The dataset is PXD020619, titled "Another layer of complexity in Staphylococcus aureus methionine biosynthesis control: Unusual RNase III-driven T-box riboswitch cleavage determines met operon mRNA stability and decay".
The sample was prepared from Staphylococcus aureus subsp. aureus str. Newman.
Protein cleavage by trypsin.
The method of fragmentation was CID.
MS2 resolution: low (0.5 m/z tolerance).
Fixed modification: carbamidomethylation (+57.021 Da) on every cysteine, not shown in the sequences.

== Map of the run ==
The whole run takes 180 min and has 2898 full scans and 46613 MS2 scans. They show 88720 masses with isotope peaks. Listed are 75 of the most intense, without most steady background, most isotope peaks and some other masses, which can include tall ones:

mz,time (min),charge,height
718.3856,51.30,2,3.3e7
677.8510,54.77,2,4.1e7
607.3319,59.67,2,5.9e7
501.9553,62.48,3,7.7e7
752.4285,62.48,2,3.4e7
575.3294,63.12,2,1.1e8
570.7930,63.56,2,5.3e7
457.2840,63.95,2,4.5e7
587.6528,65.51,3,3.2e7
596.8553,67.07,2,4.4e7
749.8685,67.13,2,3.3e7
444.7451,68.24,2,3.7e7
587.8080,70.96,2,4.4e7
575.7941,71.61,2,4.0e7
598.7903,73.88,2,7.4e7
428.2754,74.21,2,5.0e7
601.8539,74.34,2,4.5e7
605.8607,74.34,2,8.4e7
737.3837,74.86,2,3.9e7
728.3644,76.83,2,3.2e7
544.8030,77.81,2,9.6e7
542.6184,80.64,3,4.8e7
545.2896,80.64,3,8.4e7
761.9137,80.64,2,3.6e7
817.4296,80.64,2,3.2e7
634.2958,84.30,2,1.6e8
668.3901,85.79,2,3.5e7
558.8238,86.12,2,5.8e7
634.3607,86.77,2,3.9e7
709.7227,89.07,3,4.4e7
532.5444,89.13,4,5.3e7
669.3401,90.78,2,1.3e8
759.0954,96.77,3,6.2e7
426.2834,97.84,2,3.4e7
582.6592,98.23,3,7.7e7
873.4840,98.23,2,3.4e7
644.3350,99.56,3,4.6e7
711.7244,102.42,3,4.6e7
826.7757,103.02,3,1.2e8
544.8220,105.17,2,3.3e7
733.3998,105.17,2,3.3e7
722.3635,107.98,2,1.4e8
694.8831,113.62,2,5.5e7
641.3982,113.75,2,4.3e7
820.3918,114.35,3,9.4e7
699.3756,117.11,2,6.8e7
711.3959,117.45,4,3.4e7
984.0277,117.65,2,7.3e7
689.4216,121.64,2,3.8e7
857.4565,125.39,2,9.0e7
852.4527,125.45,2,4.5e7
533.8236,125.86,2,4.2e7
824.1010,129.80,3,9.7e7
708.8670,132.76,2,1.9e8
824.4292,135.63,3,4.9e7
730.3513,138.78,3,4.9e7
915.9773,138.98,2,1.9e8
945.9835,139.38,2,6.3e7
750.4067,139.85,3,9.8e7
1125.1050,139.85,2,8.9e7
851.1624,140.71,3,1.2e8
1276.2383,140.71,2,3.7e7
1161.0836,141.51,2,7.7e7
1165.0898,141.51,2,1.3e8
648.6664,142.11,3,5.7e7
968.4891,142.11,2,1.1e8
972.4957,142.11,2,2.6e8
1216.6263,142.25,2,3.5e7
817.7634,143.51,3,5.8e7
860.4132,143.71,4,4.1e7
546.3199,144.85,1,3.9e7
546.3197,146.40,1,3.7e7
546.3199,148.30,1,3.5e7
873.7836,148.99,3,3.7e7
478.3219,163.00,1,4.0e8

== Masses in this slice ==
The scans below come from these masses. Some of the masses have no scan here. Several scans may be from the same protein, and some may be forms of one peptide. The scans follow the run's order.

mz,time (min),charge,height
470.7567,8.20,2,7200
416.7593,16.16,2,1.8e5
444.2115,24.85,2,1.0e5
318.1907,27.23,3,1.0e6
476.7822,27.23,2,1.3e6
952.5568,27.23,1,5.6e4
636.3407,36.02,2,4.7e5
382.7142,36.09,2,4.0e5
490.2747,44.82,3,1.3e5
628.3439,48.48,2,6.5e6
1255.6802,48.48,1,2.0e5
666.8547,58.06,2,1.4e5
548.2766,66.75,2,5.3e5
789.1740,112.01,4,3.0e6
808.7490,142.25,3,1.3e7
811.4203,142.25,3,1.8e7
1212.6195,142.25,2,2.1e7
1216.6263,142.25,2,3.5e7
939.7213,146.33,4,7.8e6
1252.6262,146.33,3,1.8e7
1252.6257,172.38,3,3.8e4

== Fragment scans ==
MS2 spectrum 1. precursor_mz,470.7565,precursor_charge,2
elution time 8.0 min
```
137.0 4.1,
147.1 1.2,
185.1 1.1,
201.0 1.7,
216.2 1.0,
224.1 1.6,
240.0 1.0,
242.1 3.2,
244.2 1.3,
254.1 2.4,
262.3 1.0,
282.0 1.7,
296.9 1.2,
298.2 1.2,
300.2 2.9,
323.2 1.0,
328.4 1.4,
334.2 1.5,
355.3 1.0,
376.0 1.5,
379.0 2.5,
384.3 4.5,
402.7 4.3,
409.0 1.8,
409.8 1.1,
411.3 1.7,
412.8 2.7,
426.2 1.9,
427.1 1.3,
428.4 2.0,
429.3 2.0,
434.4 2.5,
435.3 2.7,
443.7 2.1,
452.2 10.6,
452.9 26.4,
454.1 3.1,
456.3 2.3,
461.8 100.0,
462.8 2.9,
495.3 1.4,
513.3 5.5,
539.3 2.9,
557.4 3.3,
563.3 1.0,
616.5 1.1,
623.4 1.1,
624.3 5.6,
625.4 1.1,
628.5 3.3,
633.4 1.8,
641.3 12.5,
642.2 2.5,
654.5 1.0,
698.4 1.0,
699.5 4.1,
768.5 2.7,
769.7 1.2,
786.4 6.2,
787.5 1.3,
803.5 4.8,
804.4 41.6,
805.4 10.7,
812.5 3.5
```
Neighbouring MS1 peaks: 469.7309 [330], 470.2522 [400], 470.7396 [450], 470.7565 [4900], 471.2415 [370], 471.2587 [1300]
Fragment ions: 242.1 y2 +SK[Label:13C(6)15N(2)] | 384.3 y4 +AA | 513.3 y5 +E | 641.3 y6 +Q | 804.4 y7 +Y | 300.2 b2 +K[Label:13C(6)15N(2)]Y | 428.4 b3 +Q | 557.4 b4 +E | 628.5 b5 +A | 699.5 b6 +A | 624.3 y6-NH3 | 539.3 b4-H2O | 768.5 b7-H2O | 461.8 prec-H2O^2+ | 625.4 y6-NH3 13C | 642.2 y6 13C | 805.4 y7 13C
Rank 1: K[Label:13C(6)15N(2)]YQEAASK[Label:13C(6)15N(2)]
Est. probability: 99%
From: Large ribosomal subunit protein uL1 (rplA, A6QEJ0)

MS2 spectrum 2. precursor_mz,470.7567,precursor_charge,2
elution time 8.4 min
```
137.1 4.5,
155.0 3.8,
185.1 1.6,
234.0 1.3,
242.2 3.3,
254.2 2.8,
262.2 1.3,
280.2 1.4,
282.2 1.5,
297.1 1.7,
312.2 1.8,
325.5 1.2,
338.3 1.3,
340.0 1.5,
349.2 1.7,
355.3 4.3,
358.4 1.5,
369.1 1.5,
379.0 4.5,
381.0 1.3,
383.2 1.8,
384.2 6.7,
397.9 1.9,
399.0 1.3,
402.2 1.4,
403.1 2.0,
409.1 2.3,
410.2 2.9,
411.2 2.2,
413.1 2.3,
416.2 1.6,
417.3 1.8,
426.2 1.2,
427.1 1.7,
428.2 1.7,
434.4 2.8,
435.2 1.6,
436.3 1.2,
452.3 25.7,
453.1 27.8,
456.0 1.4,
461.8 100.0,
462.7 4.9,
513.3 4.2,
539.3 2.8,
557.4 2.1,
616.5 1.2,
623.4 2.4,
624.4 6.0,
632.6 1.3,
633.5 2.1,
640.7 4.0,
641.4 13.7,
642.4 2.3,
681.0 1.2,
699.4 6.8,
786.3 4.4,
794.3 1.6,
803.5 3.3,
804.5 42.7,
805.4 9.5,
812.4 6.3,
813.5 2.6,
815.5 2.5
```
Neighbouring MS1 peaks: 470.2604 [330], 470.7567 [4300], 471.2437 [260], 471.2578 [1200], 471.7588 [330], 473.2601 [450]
The same precursor as scan 1 and at about the same time. The peaks in common include scan 1's b4, b6, y2, y4, y5, y6 and y7.
Fragment ions: 155.0 y1 +K[Label:13C(6)15N(2)] | 242.2 y2 +S | 384.2 y4 +AA | 513.3 y5 +E | 641.4 y6 +Q | 804.5 y7 +Y | 557.4 b4 | 699.4 b6 +AA | 137.1 y1-H2O | 623.4 y6-H2O | 624.4 y6-NH3 | 410.2 b3-H2O | 539.3 b4-H2O | 461.8 prec-H2O^2+ | 642.4 y6 13C | 805.4 y7 13C
Rank 1: K[Label:13C(6)15N(2)]YQEAASK[Label:13C(6)15N(2)]
Est. probability: 99%
From: Large ribosomal subunit protein uL1 (rplA, A6QEJ0)

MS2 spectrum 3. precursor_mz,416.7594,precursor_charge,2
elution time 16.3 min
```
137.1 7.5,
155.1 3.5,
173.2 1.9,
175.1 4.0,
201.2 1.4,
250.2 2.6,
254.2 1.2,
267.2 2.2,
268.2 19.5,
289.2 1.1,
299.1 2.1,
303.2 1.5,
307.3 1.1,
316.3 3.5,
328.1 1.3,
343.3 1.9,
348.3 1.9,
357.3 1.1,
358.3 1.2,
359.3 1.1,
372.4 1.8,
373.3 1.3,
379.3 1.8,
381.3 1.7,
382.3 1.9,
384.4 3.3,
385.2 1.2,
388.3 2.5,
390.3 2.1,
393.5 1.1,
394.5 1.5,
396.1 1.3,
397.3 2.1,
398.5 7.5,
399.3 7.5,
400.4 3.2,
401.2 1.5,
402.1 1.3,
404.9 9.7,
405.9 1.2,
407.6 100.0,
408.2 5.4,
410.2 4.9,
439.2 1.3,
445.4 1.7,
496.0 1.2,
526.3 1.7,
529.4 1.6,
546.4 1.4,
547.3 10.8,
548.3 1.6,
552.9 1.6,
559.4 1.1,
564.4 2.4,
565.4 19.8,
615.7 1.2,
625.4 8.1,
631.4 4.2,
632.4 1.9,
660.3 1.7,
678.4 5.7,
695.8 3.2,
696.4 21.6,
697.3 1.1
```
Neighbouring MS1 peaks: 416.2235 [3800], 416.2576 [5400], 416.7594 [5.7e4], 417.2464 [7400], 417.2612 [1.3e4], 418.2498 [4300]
Fragment ions: 155.1 y1 +K[Label:13C(6)15N(2)] | 268.2 y2 +I | 397.3 y3 +E | 625.4 y5 +VE | 696.4 y6 +A | 565.4 b5 | 137.1 y1-H2O | 250.2 y2-H2O | 547.3 b5-H2O | 407.6 prec-H2O^2+ | 697.3 y6 13C
Rank 1: K[Label:13C(6)15N(2)]AVEEIK[Label:13C(6)15N(2)]
Est. probability: 99%
From: Large ribosomal subunit protein uL1 (rplA, A6QEJ0)

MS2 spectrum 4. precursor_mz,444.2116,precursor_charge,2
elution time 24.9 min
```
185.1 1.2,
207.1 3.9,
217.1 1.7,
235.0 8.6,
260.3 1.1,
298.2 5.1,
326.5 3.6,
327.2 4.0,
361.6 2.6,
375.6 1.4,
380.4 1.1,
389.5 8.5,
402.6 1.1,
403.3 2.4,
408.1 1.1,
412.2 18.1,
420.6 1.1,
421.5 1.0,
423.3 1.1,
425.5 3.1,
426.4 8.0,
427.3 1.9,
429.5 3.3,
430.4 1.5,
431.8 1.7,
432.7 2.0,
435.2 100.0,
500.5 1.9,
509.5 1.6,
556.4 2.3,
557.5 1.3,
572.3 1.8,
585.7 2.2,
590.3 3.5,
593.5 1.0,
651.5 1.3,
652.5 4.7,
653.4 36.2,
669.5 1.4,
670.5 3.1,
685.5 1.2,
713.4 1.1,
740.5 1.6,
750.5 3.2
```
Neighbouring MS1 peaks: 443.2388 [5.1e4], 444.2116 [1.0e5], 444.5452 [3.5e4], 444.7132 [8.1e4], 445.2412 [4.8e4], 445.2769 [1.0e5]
Fragment ions: 298.2 y2 +IR[Label:13C(6)15N(4)] | 556.4 y4 +EE | 653.4 y5 +P | 327.2 y5^2+ | 235.0 b2 +M[Oxidation]S | 590.3 b5 +PEE | 207.1 a2 | 435.2 prec-H2O^2+
Rank 1: M[Oxidation]SPEEIR[Label:13C(6)15N(4)]
Est. probability: 80%
Lower-ranked matches: M[Oxidation]SPEELR[Label:13C(6)15N(4)] (prob. 15%)
The I/L forms fit the peaks equally well.
From: Type VII secretion system extracellular protein A (esxA, P0C046) (or a close relative)

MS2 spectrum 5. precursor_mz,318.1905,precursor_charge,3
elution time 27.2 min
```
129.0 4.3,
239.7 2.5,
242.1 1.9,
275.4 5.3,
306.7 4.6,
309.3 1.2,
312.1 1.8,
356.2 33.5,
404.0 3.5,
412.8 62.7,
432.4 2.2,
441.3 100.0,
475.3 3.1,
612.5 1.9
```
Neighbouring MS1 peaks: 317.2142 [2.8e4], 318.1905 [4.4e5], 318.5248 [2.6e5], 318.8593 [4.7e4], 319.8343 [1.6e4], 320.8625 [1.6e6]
Fragment ions: 475.3 y5 | 306.7 y6^2+ +H | 356.2 y7^2+ +V | 412.8 y8^2+ +I | 441.3 y9^2+ +G | 242.1 b3 +AGI | 239.7 b5^2+ +VH | 432.4 y9-H2O^2+
Rank 1: AGIVHASIGK
Est. probability: 99%
From: Large ribosomal subunit protein uL1 (rplA, A6QEJ0)

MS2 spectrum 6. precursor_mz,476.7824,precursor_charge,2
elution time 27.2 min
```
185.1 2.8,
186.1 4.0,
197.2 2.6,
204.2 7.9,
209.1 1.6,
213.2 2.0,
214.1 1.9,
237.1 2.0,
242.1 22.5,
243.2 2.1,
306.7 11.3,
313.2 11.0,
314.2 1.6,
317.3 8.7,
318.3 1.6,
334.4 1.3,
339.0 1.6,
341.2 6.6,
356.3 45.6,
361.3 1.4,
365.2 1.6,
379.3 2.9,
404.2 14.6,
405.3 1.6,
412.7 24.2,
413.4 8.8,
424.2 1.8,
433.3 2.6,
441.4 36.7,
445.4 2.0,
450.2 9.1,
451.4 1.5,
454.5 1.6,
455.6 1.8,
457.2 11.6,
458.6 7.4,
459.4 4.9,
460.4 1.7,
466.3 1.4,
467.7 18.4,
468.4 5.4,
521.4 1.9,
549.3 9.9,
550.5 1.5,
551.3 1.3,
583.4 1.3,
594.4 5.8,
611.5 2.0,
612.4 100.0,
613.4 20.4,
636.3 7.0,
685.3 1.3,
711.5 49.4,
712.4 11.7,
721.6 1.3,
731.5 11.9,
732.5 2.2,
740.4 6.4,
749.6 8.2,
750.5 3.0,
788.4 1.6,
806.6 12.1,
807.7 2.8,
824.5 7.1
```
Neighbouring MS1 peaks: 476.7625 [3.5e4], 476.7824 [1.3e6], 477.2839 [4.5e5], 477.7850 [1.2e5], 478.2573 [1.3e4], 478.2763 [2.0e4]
The same neutral mass as scan 5, at another charge and at about the same time. Shared peaks include that scan's b3, y6^2+, y7^2+, y8^2+ and y9^2+.
Fragment ions: 204.2 y2 +GK | 317.3 y3 +I | 404.2 y4 +S | 612.4 y6 +HA | 306.7 y6^2+ | 711.5 y7 +V | 356.3 y7^2+ | 824.5 y8 +I | 412.7 y8^2+ | 441.4 y9^2+ +G | 242.1 b3 +AGI | 341.2 b4 +V | 549.3 b6 +HA | 636.3 b7 +S | 749.6 b8 +I | 186.1 y2-H2O | 457.2 y5-H2O | 594.4 y6-H2O | 731.5 b8-H2O | 313.2 a4 | 806.6 b9 or y8-H2O | 467.7 prec-H2O^2+ | 405.3 y4 13C | 550.5 b6 13C | 613.4 y6 13C | 712.4 y7 13C | 732.5 b8-H2O 13C | 750.5 b8 13C
Rank 1: AGIVHASIGK
Est. probability: 99%
From: Large ribosomal subunit protein uL1 (rplA, A6QEJ0)

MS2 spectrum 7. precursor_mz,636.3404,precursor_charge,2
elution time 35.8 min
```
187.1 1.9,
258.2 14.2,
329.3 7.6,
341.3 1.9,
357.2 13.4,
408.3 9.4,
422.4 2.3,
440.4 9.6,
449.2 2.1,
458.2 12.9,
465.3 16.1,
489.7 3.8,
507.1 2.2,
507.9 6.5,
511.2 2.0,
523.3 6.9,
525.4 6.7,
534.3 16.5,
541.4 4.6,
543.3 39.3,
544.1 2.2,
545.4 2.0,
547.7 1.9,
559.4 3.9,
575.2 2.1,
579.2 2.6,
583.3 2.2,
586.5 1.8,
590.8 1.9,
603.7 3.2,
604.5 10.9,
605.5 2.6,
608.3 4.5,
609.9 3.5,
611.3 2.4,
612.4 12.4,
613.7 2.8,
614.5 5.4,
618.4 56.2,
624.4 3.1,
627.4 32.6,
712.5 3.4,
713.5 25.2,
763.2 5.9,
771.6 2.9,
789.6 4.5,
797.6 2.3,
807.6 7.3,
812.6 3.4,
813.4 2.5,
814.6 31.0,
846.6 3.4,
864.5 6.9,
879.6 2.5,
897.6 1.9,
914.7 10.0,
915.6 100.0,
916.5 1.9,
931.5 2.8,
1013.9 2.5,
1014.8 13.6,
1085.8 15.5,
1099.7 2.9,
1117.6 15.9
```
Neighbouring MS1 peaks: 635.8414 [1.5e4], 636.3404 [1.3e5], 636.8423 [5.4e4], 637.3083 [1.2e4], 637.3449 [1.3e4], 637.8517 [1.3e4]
Fragment ions: 408.3 y4 | 465.3 y5 +G | 612.4 y6 +M[Oxidation] | 713.5 y7 +T | 814.6 y8 +T | 915.6 y9 +T | 1014.8 y10 +V | 507.9 y10^2+ | 1085.8 y11 +A | 543.3 y11^2+ | 258.2 b3 +SVA | 357.2 b4 +V | 458.2 b5 +T | 559.4 b6 +T | 807.6 b8 +TM[Oxidation] | 864.5 b9 +G | 1117.6 b12 +PGV | 797.6 y8-NH3 | 897.6 y9-H2O | 534.3 y11-H2O^2+ | 440.4 b5-H2O | 541.4 b6-H2O | 789.6 b8-H2O | 846.6 b9-H2O | 1099.7 b12-H2O | 329.3 a4 | 627.4 prec-H2O^2+ | 916.5 y9 13C
Rank 1: SVAVTTTM[Oxidation]GPGVK[Label:13C(6)15N(2)]
Est. probability: 99%
From: Large ribosomal subunit protein uL1 (rplA, A6QEJ0)

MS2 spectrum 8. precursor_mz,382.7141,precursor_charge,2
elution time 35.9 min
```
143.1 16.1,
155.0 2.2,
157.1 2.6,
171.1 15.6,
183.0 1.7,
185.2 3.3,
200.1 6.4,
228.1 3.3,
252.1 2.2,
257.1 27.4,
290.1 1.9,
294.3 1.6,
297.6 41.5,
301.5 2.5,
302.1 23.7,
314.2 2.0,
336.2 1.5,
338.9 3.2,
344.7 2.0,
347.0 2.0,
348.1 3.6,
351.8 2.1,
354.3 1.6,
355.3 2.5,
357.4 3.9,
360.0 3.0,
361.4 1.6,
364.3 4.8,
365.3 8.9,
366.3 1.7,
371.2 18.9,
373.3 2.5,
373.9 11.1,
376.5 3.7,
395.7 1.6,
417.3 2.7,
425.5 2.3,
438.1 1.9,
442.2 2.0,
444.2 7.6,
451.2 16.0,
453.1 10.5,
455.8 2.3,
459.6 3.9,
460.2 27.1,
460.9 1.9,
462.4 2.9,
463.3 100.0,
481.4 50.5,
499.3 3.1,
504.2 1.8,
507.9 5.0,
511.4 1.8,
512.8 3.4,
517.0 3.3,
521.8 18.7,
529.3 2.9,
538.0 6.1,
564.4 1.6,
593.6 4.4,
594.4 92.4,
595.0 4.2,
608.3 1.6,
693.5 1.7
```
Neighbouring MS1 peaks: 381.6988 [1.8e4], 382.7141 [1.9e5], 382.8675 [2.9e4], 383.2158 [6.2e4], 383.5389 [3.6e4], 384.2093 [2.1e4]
Fragment ions: 155.0 y1 +K[Label:13C(6)15N(2)] | 252.1 y2 +P | 463.3 y4 +PN | 594.4 y5 +M | 297.6 y5^2+ | 171.1 b2 +GL | 302.1 b3 +M | 348.1 y3-H2O | 143.1 a2 | 371.2 a4 | 373.9 prec-H2O^2+
Rank 1: GLMPNPK[Label:13C(6)15N(2)]
Est. probability: 99%
From: Large ribosomal subunit protein uL1 (rplA, A6QEJ0)

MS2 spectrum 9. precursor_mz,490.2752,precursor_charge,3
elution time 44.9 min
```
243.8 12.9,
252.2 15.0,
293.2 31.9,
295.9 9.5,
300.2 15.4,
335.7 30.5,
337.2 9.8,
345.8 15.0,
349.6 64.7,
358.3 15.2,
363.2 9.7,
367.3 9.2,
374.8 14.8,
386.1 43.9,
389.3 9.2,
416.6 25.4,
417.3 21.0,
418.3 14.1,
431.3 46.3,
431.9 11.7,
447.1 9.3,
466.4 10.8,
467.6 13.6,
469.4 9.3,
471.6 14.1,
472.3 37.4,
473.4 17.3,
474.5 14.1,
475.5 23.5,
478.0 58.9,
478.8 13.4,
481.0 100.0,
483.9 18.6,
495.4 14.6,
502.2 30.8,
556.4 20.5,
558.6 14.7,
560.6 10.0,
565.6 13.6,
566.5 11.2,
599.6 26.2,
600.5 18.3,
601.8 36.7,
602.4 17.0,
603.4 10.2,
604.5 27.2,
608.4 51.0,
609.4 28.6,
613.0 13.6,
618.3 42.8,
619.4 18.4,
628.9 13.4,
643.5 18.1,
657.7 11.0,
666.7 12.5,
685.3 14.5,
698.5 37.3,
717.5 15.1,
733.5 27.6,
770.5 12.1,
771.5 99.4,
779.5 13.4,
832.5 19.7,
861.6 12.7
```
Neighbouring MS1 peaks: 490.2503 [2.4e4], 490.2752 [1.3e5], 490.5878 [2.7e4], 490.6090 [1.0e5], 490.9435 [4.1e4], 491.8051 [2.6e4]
Fragment ions: 252.2 y2 +PK[Label:13C(6)15N(2)] | 495.4 y4 +NE | 608.4 y5 +I | 771.5 y6 +Y | 386.1 y6^2+ | 389.3 b3 +K[Label:13C(6)15N(2)]HD | 502.2 b4 +I | 300.2 b5^2+ +P | 698.5 b6 +V | 349.6 b6^2+ | 861.6 b7 +Y | 431.3 b7^2+
Rank 1: K[Label:13C(6)15N(2)]HDIPVYINEPK[Label:13C(6)15N(2)]
Est. probability: 99%
From: Phosphoribosylglycinamide formyltransferase (purN, P65897)

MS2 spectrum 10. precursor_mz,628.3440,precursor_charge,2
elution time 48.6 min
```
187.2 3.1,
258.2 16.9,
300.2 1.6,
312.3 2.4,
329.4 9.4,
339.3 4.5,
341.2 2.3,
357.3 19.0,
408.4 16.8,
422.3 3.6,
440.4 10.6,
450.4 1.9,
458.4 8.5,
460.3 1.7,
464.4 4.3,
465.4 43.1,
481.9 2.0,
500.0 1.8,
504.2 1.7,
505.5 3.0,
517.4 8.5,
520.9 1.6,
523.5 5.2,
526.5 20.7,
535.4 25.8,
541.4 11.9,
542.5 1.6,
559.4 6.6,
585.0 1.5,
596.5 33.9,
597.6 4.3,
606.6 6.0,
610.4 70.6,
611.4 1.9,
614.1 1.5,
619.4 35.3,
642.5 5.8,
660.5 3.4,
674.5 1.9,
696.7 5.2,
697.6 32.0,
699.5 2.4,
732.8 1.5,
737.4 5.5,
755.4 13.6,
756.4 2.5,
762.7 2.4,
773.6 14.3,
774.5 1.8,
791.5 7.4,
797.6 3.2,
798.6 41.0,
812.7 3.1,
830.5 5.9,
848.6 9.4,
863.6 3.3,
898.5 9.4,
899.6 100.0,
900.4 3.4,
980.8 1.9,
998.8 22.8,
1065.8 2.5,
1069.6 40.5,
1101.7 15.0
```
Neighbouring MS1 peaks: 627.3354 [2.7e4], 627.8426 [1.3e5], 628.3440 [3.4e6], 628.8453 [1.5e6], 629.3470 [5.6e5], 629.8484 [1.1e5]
Relative to scan 7, the neutral mass is about 15.99 Da lighter. The peaks in common include that scan's b3, b4, b5, b6, y4 and y5. Shifted by that mass: that scan's b8 to 791.5, b9 to 848.6, b12 to 1101.7, y6 to 596.5, y7 to 697.6.
Fragment ions: 408.4 y4 | 465.4 y5 +G | 596.5 y6 +M | 697.6 y7 +T | 798.6 y8 +T | 899.6 y9 +T | 998.8 y10 +V | 1069.6 y11 +A | 535.4 y11^2+ | 187.2 b2 +SV | 258.2 b3 +A | 357.3 b4 +V | 458.4 b5 +T | 559.4 b6 +T | 660.5 b7 +T | 791.5 b8 +M | 848.6 b9 +G | 1101.7 b12 +PGV | 526.5 y11-H2O^2+ | 339.3 b4-H2O | 440.4 b5-H2O | 541.4 b6-H2O | 642.5 b7-H2O | 773.6 b8-H2O | 830.5 b9-H2O | 329.4 a4 | 619.4 prec-H2O^2+ | 542.5 b6-H2O 13C | 597.6 y6 13C | 774.5 b8-H2O 13C | 900.4 y9 13C
Rank 1: SVAVTTTMGPGVK[Label:13C(6)15N(2)]
Est. probability: 99%
From: Large ribosomal subunit protein uL1 (rplA, A6QEJ0)

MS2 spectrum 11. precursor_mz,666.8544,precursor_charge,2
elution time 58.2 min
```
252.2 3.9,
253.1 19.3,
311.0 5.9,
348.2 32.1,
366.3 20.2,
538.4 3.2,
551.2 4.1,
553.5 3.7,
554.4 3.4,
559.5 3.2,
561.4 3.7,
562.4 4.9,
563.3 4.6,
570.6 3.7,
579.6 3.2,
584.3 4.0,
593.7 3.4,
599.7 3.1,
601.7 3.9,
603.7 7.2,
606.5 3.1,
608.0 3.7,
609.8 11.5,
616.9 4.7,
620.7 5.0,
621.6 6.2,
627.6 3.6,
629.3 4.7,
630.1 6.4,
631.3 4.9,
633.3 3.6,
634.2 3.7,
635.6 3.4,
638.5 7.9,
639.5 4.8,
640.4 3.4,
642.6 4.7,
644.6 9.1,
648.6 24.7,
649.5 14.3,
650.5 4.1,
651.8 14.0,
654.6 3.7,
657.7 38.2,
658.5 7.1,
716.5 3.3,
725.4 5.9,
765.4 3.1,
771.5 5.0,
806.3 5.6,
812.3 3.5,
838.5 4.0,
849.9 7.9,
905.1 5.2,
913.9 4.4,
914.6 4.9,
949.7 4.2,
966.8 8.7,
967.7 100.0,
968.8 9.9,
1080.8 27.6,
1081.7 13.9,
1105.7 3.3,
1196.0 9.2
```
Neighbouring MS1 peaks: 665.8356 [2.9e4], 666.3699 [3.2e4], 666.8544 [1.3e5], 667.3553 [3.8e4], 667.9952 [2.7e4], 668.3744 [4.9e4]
Relative to scan 9, this peptide measures about 136.11 Da lighter. Recurring here: that scan's y2 and y6. Moved by the same mass: scan 9's b3 to 253.1 (b2 here), b4 to 366.3 (b3 here), b6 to 562.4 (b5 here), b7 to 725.4 (b6 here).
Fragment ions: 252.2 y2 +PK[Label:13C(6)15N(2)] | 771.5 y6 | 967.7 y8 +PV | 1080.8 y9 +I | 1196.0 y10 +D | 253.1 b2 +HD | 366.3 b3 +I | 562.4 b5 +PV | 725.4 b6 +Y | 838.5 b7 +I | 1081.7 b9 +NE | 949.7 y8-H2O | 348.2 b3-H2O | 657.7 prec-H2O^2+ | 968.8 y8 13C
Rank 1: HDIPVYINEPK[Label:13C(6)15N(2)]
Est. probability: 99%
From: Phosphoribosylglycinamide formyltransferase (purN, P65897)

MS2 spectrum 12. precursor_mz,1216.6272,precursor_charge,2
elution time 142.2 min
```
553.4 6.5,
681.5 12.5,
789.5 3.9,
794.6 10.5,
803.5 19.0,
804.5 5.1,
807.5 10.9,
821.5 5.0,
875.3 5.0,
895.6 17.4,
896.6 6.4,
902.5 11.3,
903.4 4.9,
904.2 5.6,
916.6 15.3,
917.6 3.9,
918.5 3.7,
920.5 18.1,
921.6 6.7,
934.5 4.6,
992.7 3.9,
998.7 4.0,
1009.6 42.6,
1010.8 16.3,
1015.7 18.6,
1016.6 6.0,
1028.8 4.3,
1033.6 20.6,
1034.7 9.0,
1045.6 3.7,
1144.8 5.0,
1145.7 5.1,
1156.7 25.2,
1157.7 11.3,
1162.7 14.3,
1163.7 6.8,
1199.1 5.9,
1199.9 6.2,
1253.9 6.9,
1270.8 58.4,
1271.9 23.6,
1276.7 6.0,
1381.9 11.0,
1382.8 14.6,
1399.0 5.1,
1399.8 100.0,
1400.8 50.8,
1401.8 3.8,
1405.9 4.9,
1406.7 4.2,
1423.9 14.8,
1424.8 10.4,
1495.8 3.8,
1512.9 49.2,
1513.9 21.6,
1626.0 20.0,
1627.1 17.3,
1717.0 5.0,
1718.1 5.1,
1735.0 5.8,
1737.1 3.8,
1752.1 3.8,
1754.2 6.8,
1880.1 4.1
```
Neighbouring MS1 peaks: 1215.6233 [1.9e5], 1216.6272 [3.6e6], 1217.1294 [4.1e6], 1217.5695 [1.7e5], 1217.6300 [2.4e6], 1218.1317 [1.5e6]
Fragment ions: 553.4 y5 | 681.5 y6 +Q | 794.6 y7 +L | 895.6 y8 +T | 1009.6 y9 +N | 1156.7 y10 +F | 1270.8 y11 +N | 1399.8 y12 +E | 1512.9 y13 +I | 1626.0 y14 +L | 1754.2 y15 +Q | 807.5 b7 | 920.5 b8 +L | 1033.6 b9 +I | 1162.7 b10 +E | 1276.7 b11 +N | 1423.9 b12 +F | 1752.1 b15 +NTL | 1880.1 b16 +Q | 992.7 y9-NH3 | 1381.9 y12-H2O | 1382.8 y12-NH3 | 1495.8 y13-NH3 | 1737.1 y15-NH3 | 789.5 b7-H2O | 902.5 b8-H2O | 1015.7 b9-H2O | 1145.7 b10-NH3 | 1405.9 b12-H2O | 1735.0 b15-NH3 | 896.6 y8 13C | 921.6 b8 13C | 1010.8 y9 13C | 1034.7 b9 13C | 1157.7 y10 13C | 1163.7 b10 13C | 1271.9 y11 13C | 1400.8 y12 13C | 1424.8 b12 13C | 1513.9 y13 13C | 1627.1 y14 13C
Rank 1: VSFTDEQLIENFNTLQDVLAK[Label:13C(6)15N(2)]
Est. probability: 99%
From: Large ribosomal subunit protein uL1 (rplA, A6QEJ0)

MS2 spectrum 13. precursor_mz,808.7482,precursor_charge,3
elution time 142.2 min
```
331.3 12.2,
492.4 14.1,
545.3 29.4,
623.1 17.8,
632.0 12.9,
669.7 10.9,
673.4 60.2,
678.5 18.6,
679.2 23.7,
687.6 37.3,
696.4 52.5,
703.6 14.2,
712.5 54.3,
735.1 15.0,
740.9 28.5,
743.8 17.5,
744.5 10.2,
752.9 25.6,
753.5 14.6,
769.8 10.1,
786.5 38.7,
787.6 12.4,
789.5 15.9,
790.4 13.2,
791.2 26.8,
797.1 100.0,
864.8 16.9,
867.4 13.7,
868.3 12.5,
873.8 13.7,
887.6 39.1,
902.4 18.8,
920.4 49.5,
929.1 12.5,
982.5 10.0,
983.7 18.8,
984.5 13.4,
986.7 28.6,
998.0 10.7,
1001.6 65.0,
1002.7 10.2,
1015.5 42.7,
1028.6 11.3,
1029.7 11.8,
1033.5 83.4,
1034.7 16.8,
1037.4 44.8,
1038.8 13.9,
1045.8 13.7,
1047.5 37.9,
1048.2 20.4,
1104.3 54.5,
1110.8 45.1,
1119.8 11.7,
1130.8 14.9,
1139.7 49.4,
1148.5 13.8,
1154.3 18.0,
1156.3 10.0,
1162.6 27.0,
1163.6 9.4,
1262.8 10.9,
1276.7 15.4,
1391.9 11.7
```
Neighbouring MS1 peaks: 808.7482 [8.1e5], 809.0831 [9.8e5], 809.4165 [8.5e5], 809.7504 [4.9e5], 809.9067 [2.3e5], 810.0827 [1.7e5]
Against scan 12, this peptide measures about 8.02 Da lighter. The peaks in common include scan 12's b8, b9, b10 and b11. Moved by the same mass: that scan's y5 to 545.3, y6 to 673.4, y7 to 786.5, y8 to 887.6, y9 to 1001.6.
Fragment ions: 331.3 y3 +LAK | 545.3 y5 +DV | 673.4 y6 +Q | 786.5 y7 +L | 887.6 y8 +T | 1001.6 y9 +N | 1262.8 y11 +NF | 632.0 y11^2+ | 1391.9 y12 +E | 696.4 y12^2+ | 752.9 y13^2+ +I | 873.8 y15^2+ +QL | 1119.8 y19^2+ | 679.2 b6 | 920.4 b8 +QL | 1033.5 b9 +I | 1162.6 b10 +E | 1276.7 b11 +N | 712.5 b12^2+ +F | 998.0 b17^2+ | 1047.5 b18^2+ +V | 1104.3 b19^2+ +L | 1139.7 b20^2+ +A | 929.1 y16-H2O^2+ | 986.7 y17-H2O^2+ | 1110.8 y19-H2O^2+ | 789.5 b7-H2O | 902.4 b8-H2O | 1015.5 b9-H2O | 703.6 b12-H2O^2+ | 867.4 b15-H2O^2+ | 1038.8 b18-H2O^2+ | 1130.8 b20-H2O^2+ | 787.6 y7 13C | 1002.7 y9 13C | 1034.7 b9 13C | 1163.6 b10 13C
Rank 1: VSFTDEQLIENFNTLQDVLAK
Est. probability: 99%
From: Large ribosomal subunit protein uL1 (rplA, A6QEJ0)

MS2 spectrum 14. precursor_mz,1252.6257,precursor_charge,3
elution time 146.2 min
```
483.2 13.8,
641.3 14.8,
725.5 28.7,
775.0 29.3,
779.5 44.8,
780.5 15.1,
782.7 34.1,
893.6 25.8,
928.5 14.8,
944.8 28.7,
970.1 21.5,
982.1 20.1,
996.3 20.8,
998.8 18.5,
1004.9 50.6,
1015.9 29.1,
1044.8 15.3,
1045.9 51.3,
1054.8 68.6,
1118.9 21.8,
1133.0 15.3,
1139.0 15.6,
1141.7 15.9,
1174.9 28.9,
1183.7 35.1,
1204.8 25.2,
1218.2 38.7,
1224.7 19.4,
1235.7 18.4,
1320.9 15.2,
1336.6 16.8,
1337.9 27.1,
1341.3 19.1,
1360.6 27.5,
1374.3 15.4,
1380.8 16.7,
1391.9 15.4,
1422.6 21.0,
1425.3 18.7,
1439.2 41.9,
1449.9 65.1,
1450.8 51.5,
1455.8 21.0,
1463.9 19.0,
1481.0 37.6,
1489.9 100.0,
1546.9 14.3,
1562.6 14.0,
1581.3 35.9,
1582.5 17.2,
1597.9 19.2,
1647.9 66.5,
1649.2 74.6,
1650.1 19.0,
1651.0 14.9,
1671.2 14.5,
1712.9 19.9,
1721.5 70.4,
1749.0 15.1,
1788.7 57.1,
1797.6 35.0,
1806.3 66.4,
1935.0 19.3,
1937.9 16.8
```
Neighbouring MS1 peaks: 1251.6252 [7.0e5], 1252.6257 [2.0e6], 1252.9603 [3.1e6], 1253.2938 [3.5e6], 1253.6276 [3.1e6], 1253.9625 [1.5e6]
Fragment ions: 779.5 y7 | 1391.9 y12 | 944.8 b8 | 1449.9 b12 | 725.5 b12^2+ | 782.7 b13^2+ +N | 1004.9 b18^2+ | 1054.8 b19^2+ +V | 1118.9 b20^2+ +Q | 1749.0 b31^2+ | 1546.9 b13-NH3 | 996.3 b18-H2O^2+ | 1045.9 b19-H2O^2+ | 1649.2 y29^2+ or y14 | 780.5 y7 13C | 1450.8 b12 13C
Rank 1: FAQLLEEIK[Label:13C(6)15N(2)]QQLNSTADAVQEQDQQLSNNFGLQ
Est. probability: 90%
From: Type VII secretion system extracellular protein A (esxA, P0C046)

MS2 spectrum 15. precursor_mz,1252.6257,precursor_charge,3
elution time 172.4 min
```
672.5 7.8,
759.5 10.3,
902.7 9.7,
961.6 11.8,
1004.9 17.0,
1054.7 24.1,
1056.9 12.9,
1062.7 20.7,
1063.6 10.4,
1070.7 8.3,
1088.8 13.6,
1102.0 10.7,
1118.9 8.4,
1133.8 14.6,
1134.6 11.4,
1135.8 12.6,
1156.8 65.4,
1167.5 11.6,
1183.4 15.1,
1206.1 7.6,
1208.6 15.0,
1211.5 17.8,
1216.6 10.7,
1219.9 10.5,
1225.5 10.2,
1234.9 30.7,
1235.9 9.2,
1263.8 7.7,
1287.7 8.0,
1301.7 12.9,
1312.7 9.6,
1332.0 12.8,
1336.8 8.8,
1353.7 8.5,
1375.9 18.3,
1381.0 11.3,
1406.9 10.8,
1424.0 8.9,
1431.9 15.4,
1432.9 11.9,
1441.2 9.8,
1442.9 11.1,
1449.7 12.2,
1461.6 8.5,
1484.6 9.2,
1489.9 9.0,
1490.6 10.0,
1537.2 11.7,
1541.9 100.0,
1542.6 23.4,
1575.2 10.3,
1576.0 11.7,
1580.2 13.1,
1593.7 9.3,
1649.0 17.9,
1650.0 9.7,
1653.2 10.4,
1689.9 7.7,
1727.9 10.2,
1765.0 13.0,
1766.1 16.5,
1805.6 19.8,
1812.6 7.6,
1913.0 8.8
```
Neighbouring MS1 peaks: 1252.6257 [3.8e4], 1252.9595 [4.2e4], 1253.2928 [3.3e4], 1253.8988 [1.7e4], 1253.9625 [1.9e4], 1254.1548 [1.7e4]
The same precursor as scan 14, but 26 min later. The peaks in common include that scan's b12, b18^2+, b19^2+ and b20^2+.
Fragment ions: 1263.8 y11 | 1406.9 y25^2+ | 1208.6 b10 | 1336.8 b11 +Q | 1449.7 b12 +L | 1004.9 b18^2+ | 1054.7 b19^2+ +V | 1118.9 b20^2+ +Q | 1183.4 b21^2+ +E | 1805.6 b32^2+ | 1062.7 b9-H2O | 1649.0 y29^2+ or y14
Rank 1: FAQLLEEIK[Label:13C(6)15N(2)]QQLNSTADAVQEQDQQLSNNFGLQ
Est. probability: 90%
From: Type VII secretion system extracellular protein A (esxA, P0C046)

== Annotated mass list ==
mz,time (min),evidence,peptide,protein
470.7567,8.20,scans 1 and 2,K[Label:13C(6)15N(2)]YQEAASK[Label:13C(6)15N(2)],rplA
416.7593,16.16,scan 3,K[Label:13C(6)15N(2)]AVEEIK[Label:13C(6)15N(2)],rplA
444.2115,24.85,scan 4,M[Oxidation]SPEEIR[Label:13C(6)15N(4)] (I or L uncertain),esxA (or a close relative)
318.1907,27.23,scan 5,AGIVHASIGK,rplA
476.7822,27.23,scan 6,AGIVHASIGK,rplA
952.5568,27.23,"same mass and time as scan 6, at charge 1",AGIVHASIGK,rplA
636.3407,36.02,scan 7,SVAVTTTM[Oxidation]GPGVK[Label:13C(6)15N(2)],rplA
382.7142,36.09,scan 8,GLMPNPK[Label:13C(6)15N(2)],rplA
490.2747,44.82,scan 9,K[Label:13C(6)15N(2)]HDIPVYINEPK[Label:13C(6)15N(2)],purN
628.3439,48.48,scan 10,SVAVTTTMGPGVK[Label:13C(6)15N(2)],rplA
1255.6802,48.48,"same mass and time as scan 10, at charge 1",SVAVTTTMGPGVK[Label:13C(6)15N(2)],rplA
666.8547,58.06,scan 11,HDIPVYINEPK[Label:13C(6)15N(2)],purN
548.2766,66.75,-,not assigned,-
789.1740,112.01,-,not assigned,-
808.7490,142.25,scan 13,VSFTDEQLIENFNTLQDVLAK,rplA
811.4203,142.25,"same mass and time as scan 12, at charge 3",VSFTDEQLIENFNTLQDVLAK[Label:13C(6)15N(2)],rplA
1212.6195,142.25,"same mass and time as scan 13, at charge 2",VSFTDEQLIENFNTLQDVLAK,rplA
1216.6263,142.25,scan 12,VSFTDEQLIENFNTLQDVLAK[Label:13C(6)15N(2)],rplA
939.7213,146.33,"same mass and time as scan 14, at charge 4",FAQLLEEIK[Label:13C(6)15N(2)]QQLNSTADAVQEQDQQLSNNFGLQ,esxA
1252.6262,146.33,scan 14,FAQLLEEIK[Label:13C(6)15N(2)]QQLNSTADAVQEQDQQLSNNFGLQ,esxA
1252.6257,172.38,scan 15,FAQLLEEIK[Label:13C(6)15N(2)]QQLNSTADAVQEQDQQLSNNFGLQ,esxA

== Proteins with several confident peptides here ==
- Scans 1, 2, 3, 5, 6, 7, 8, 10, 12 and 13: 6 peptides of Large ribosomal subunit protein uL1 (rplA, A6QEJ0). These scans cover residues 7-14, 135-141, 151-157, 168-198 and 211-223 of its 230 residues.
- Scans 4, 14 and 15: 2 peptides of Type VII secretion system extracellular protein A (esxA, P0C046). These scans cover residues 6-12 and 65-97 of its 97 residues. 1 of the peptides could also come from a close relative.
- Scans 9 and 11: 2 peptides of Phosphoribosylglycinamide formyltransferase (purN, P65897). These scans cover residues 50-61 of its 188 residues.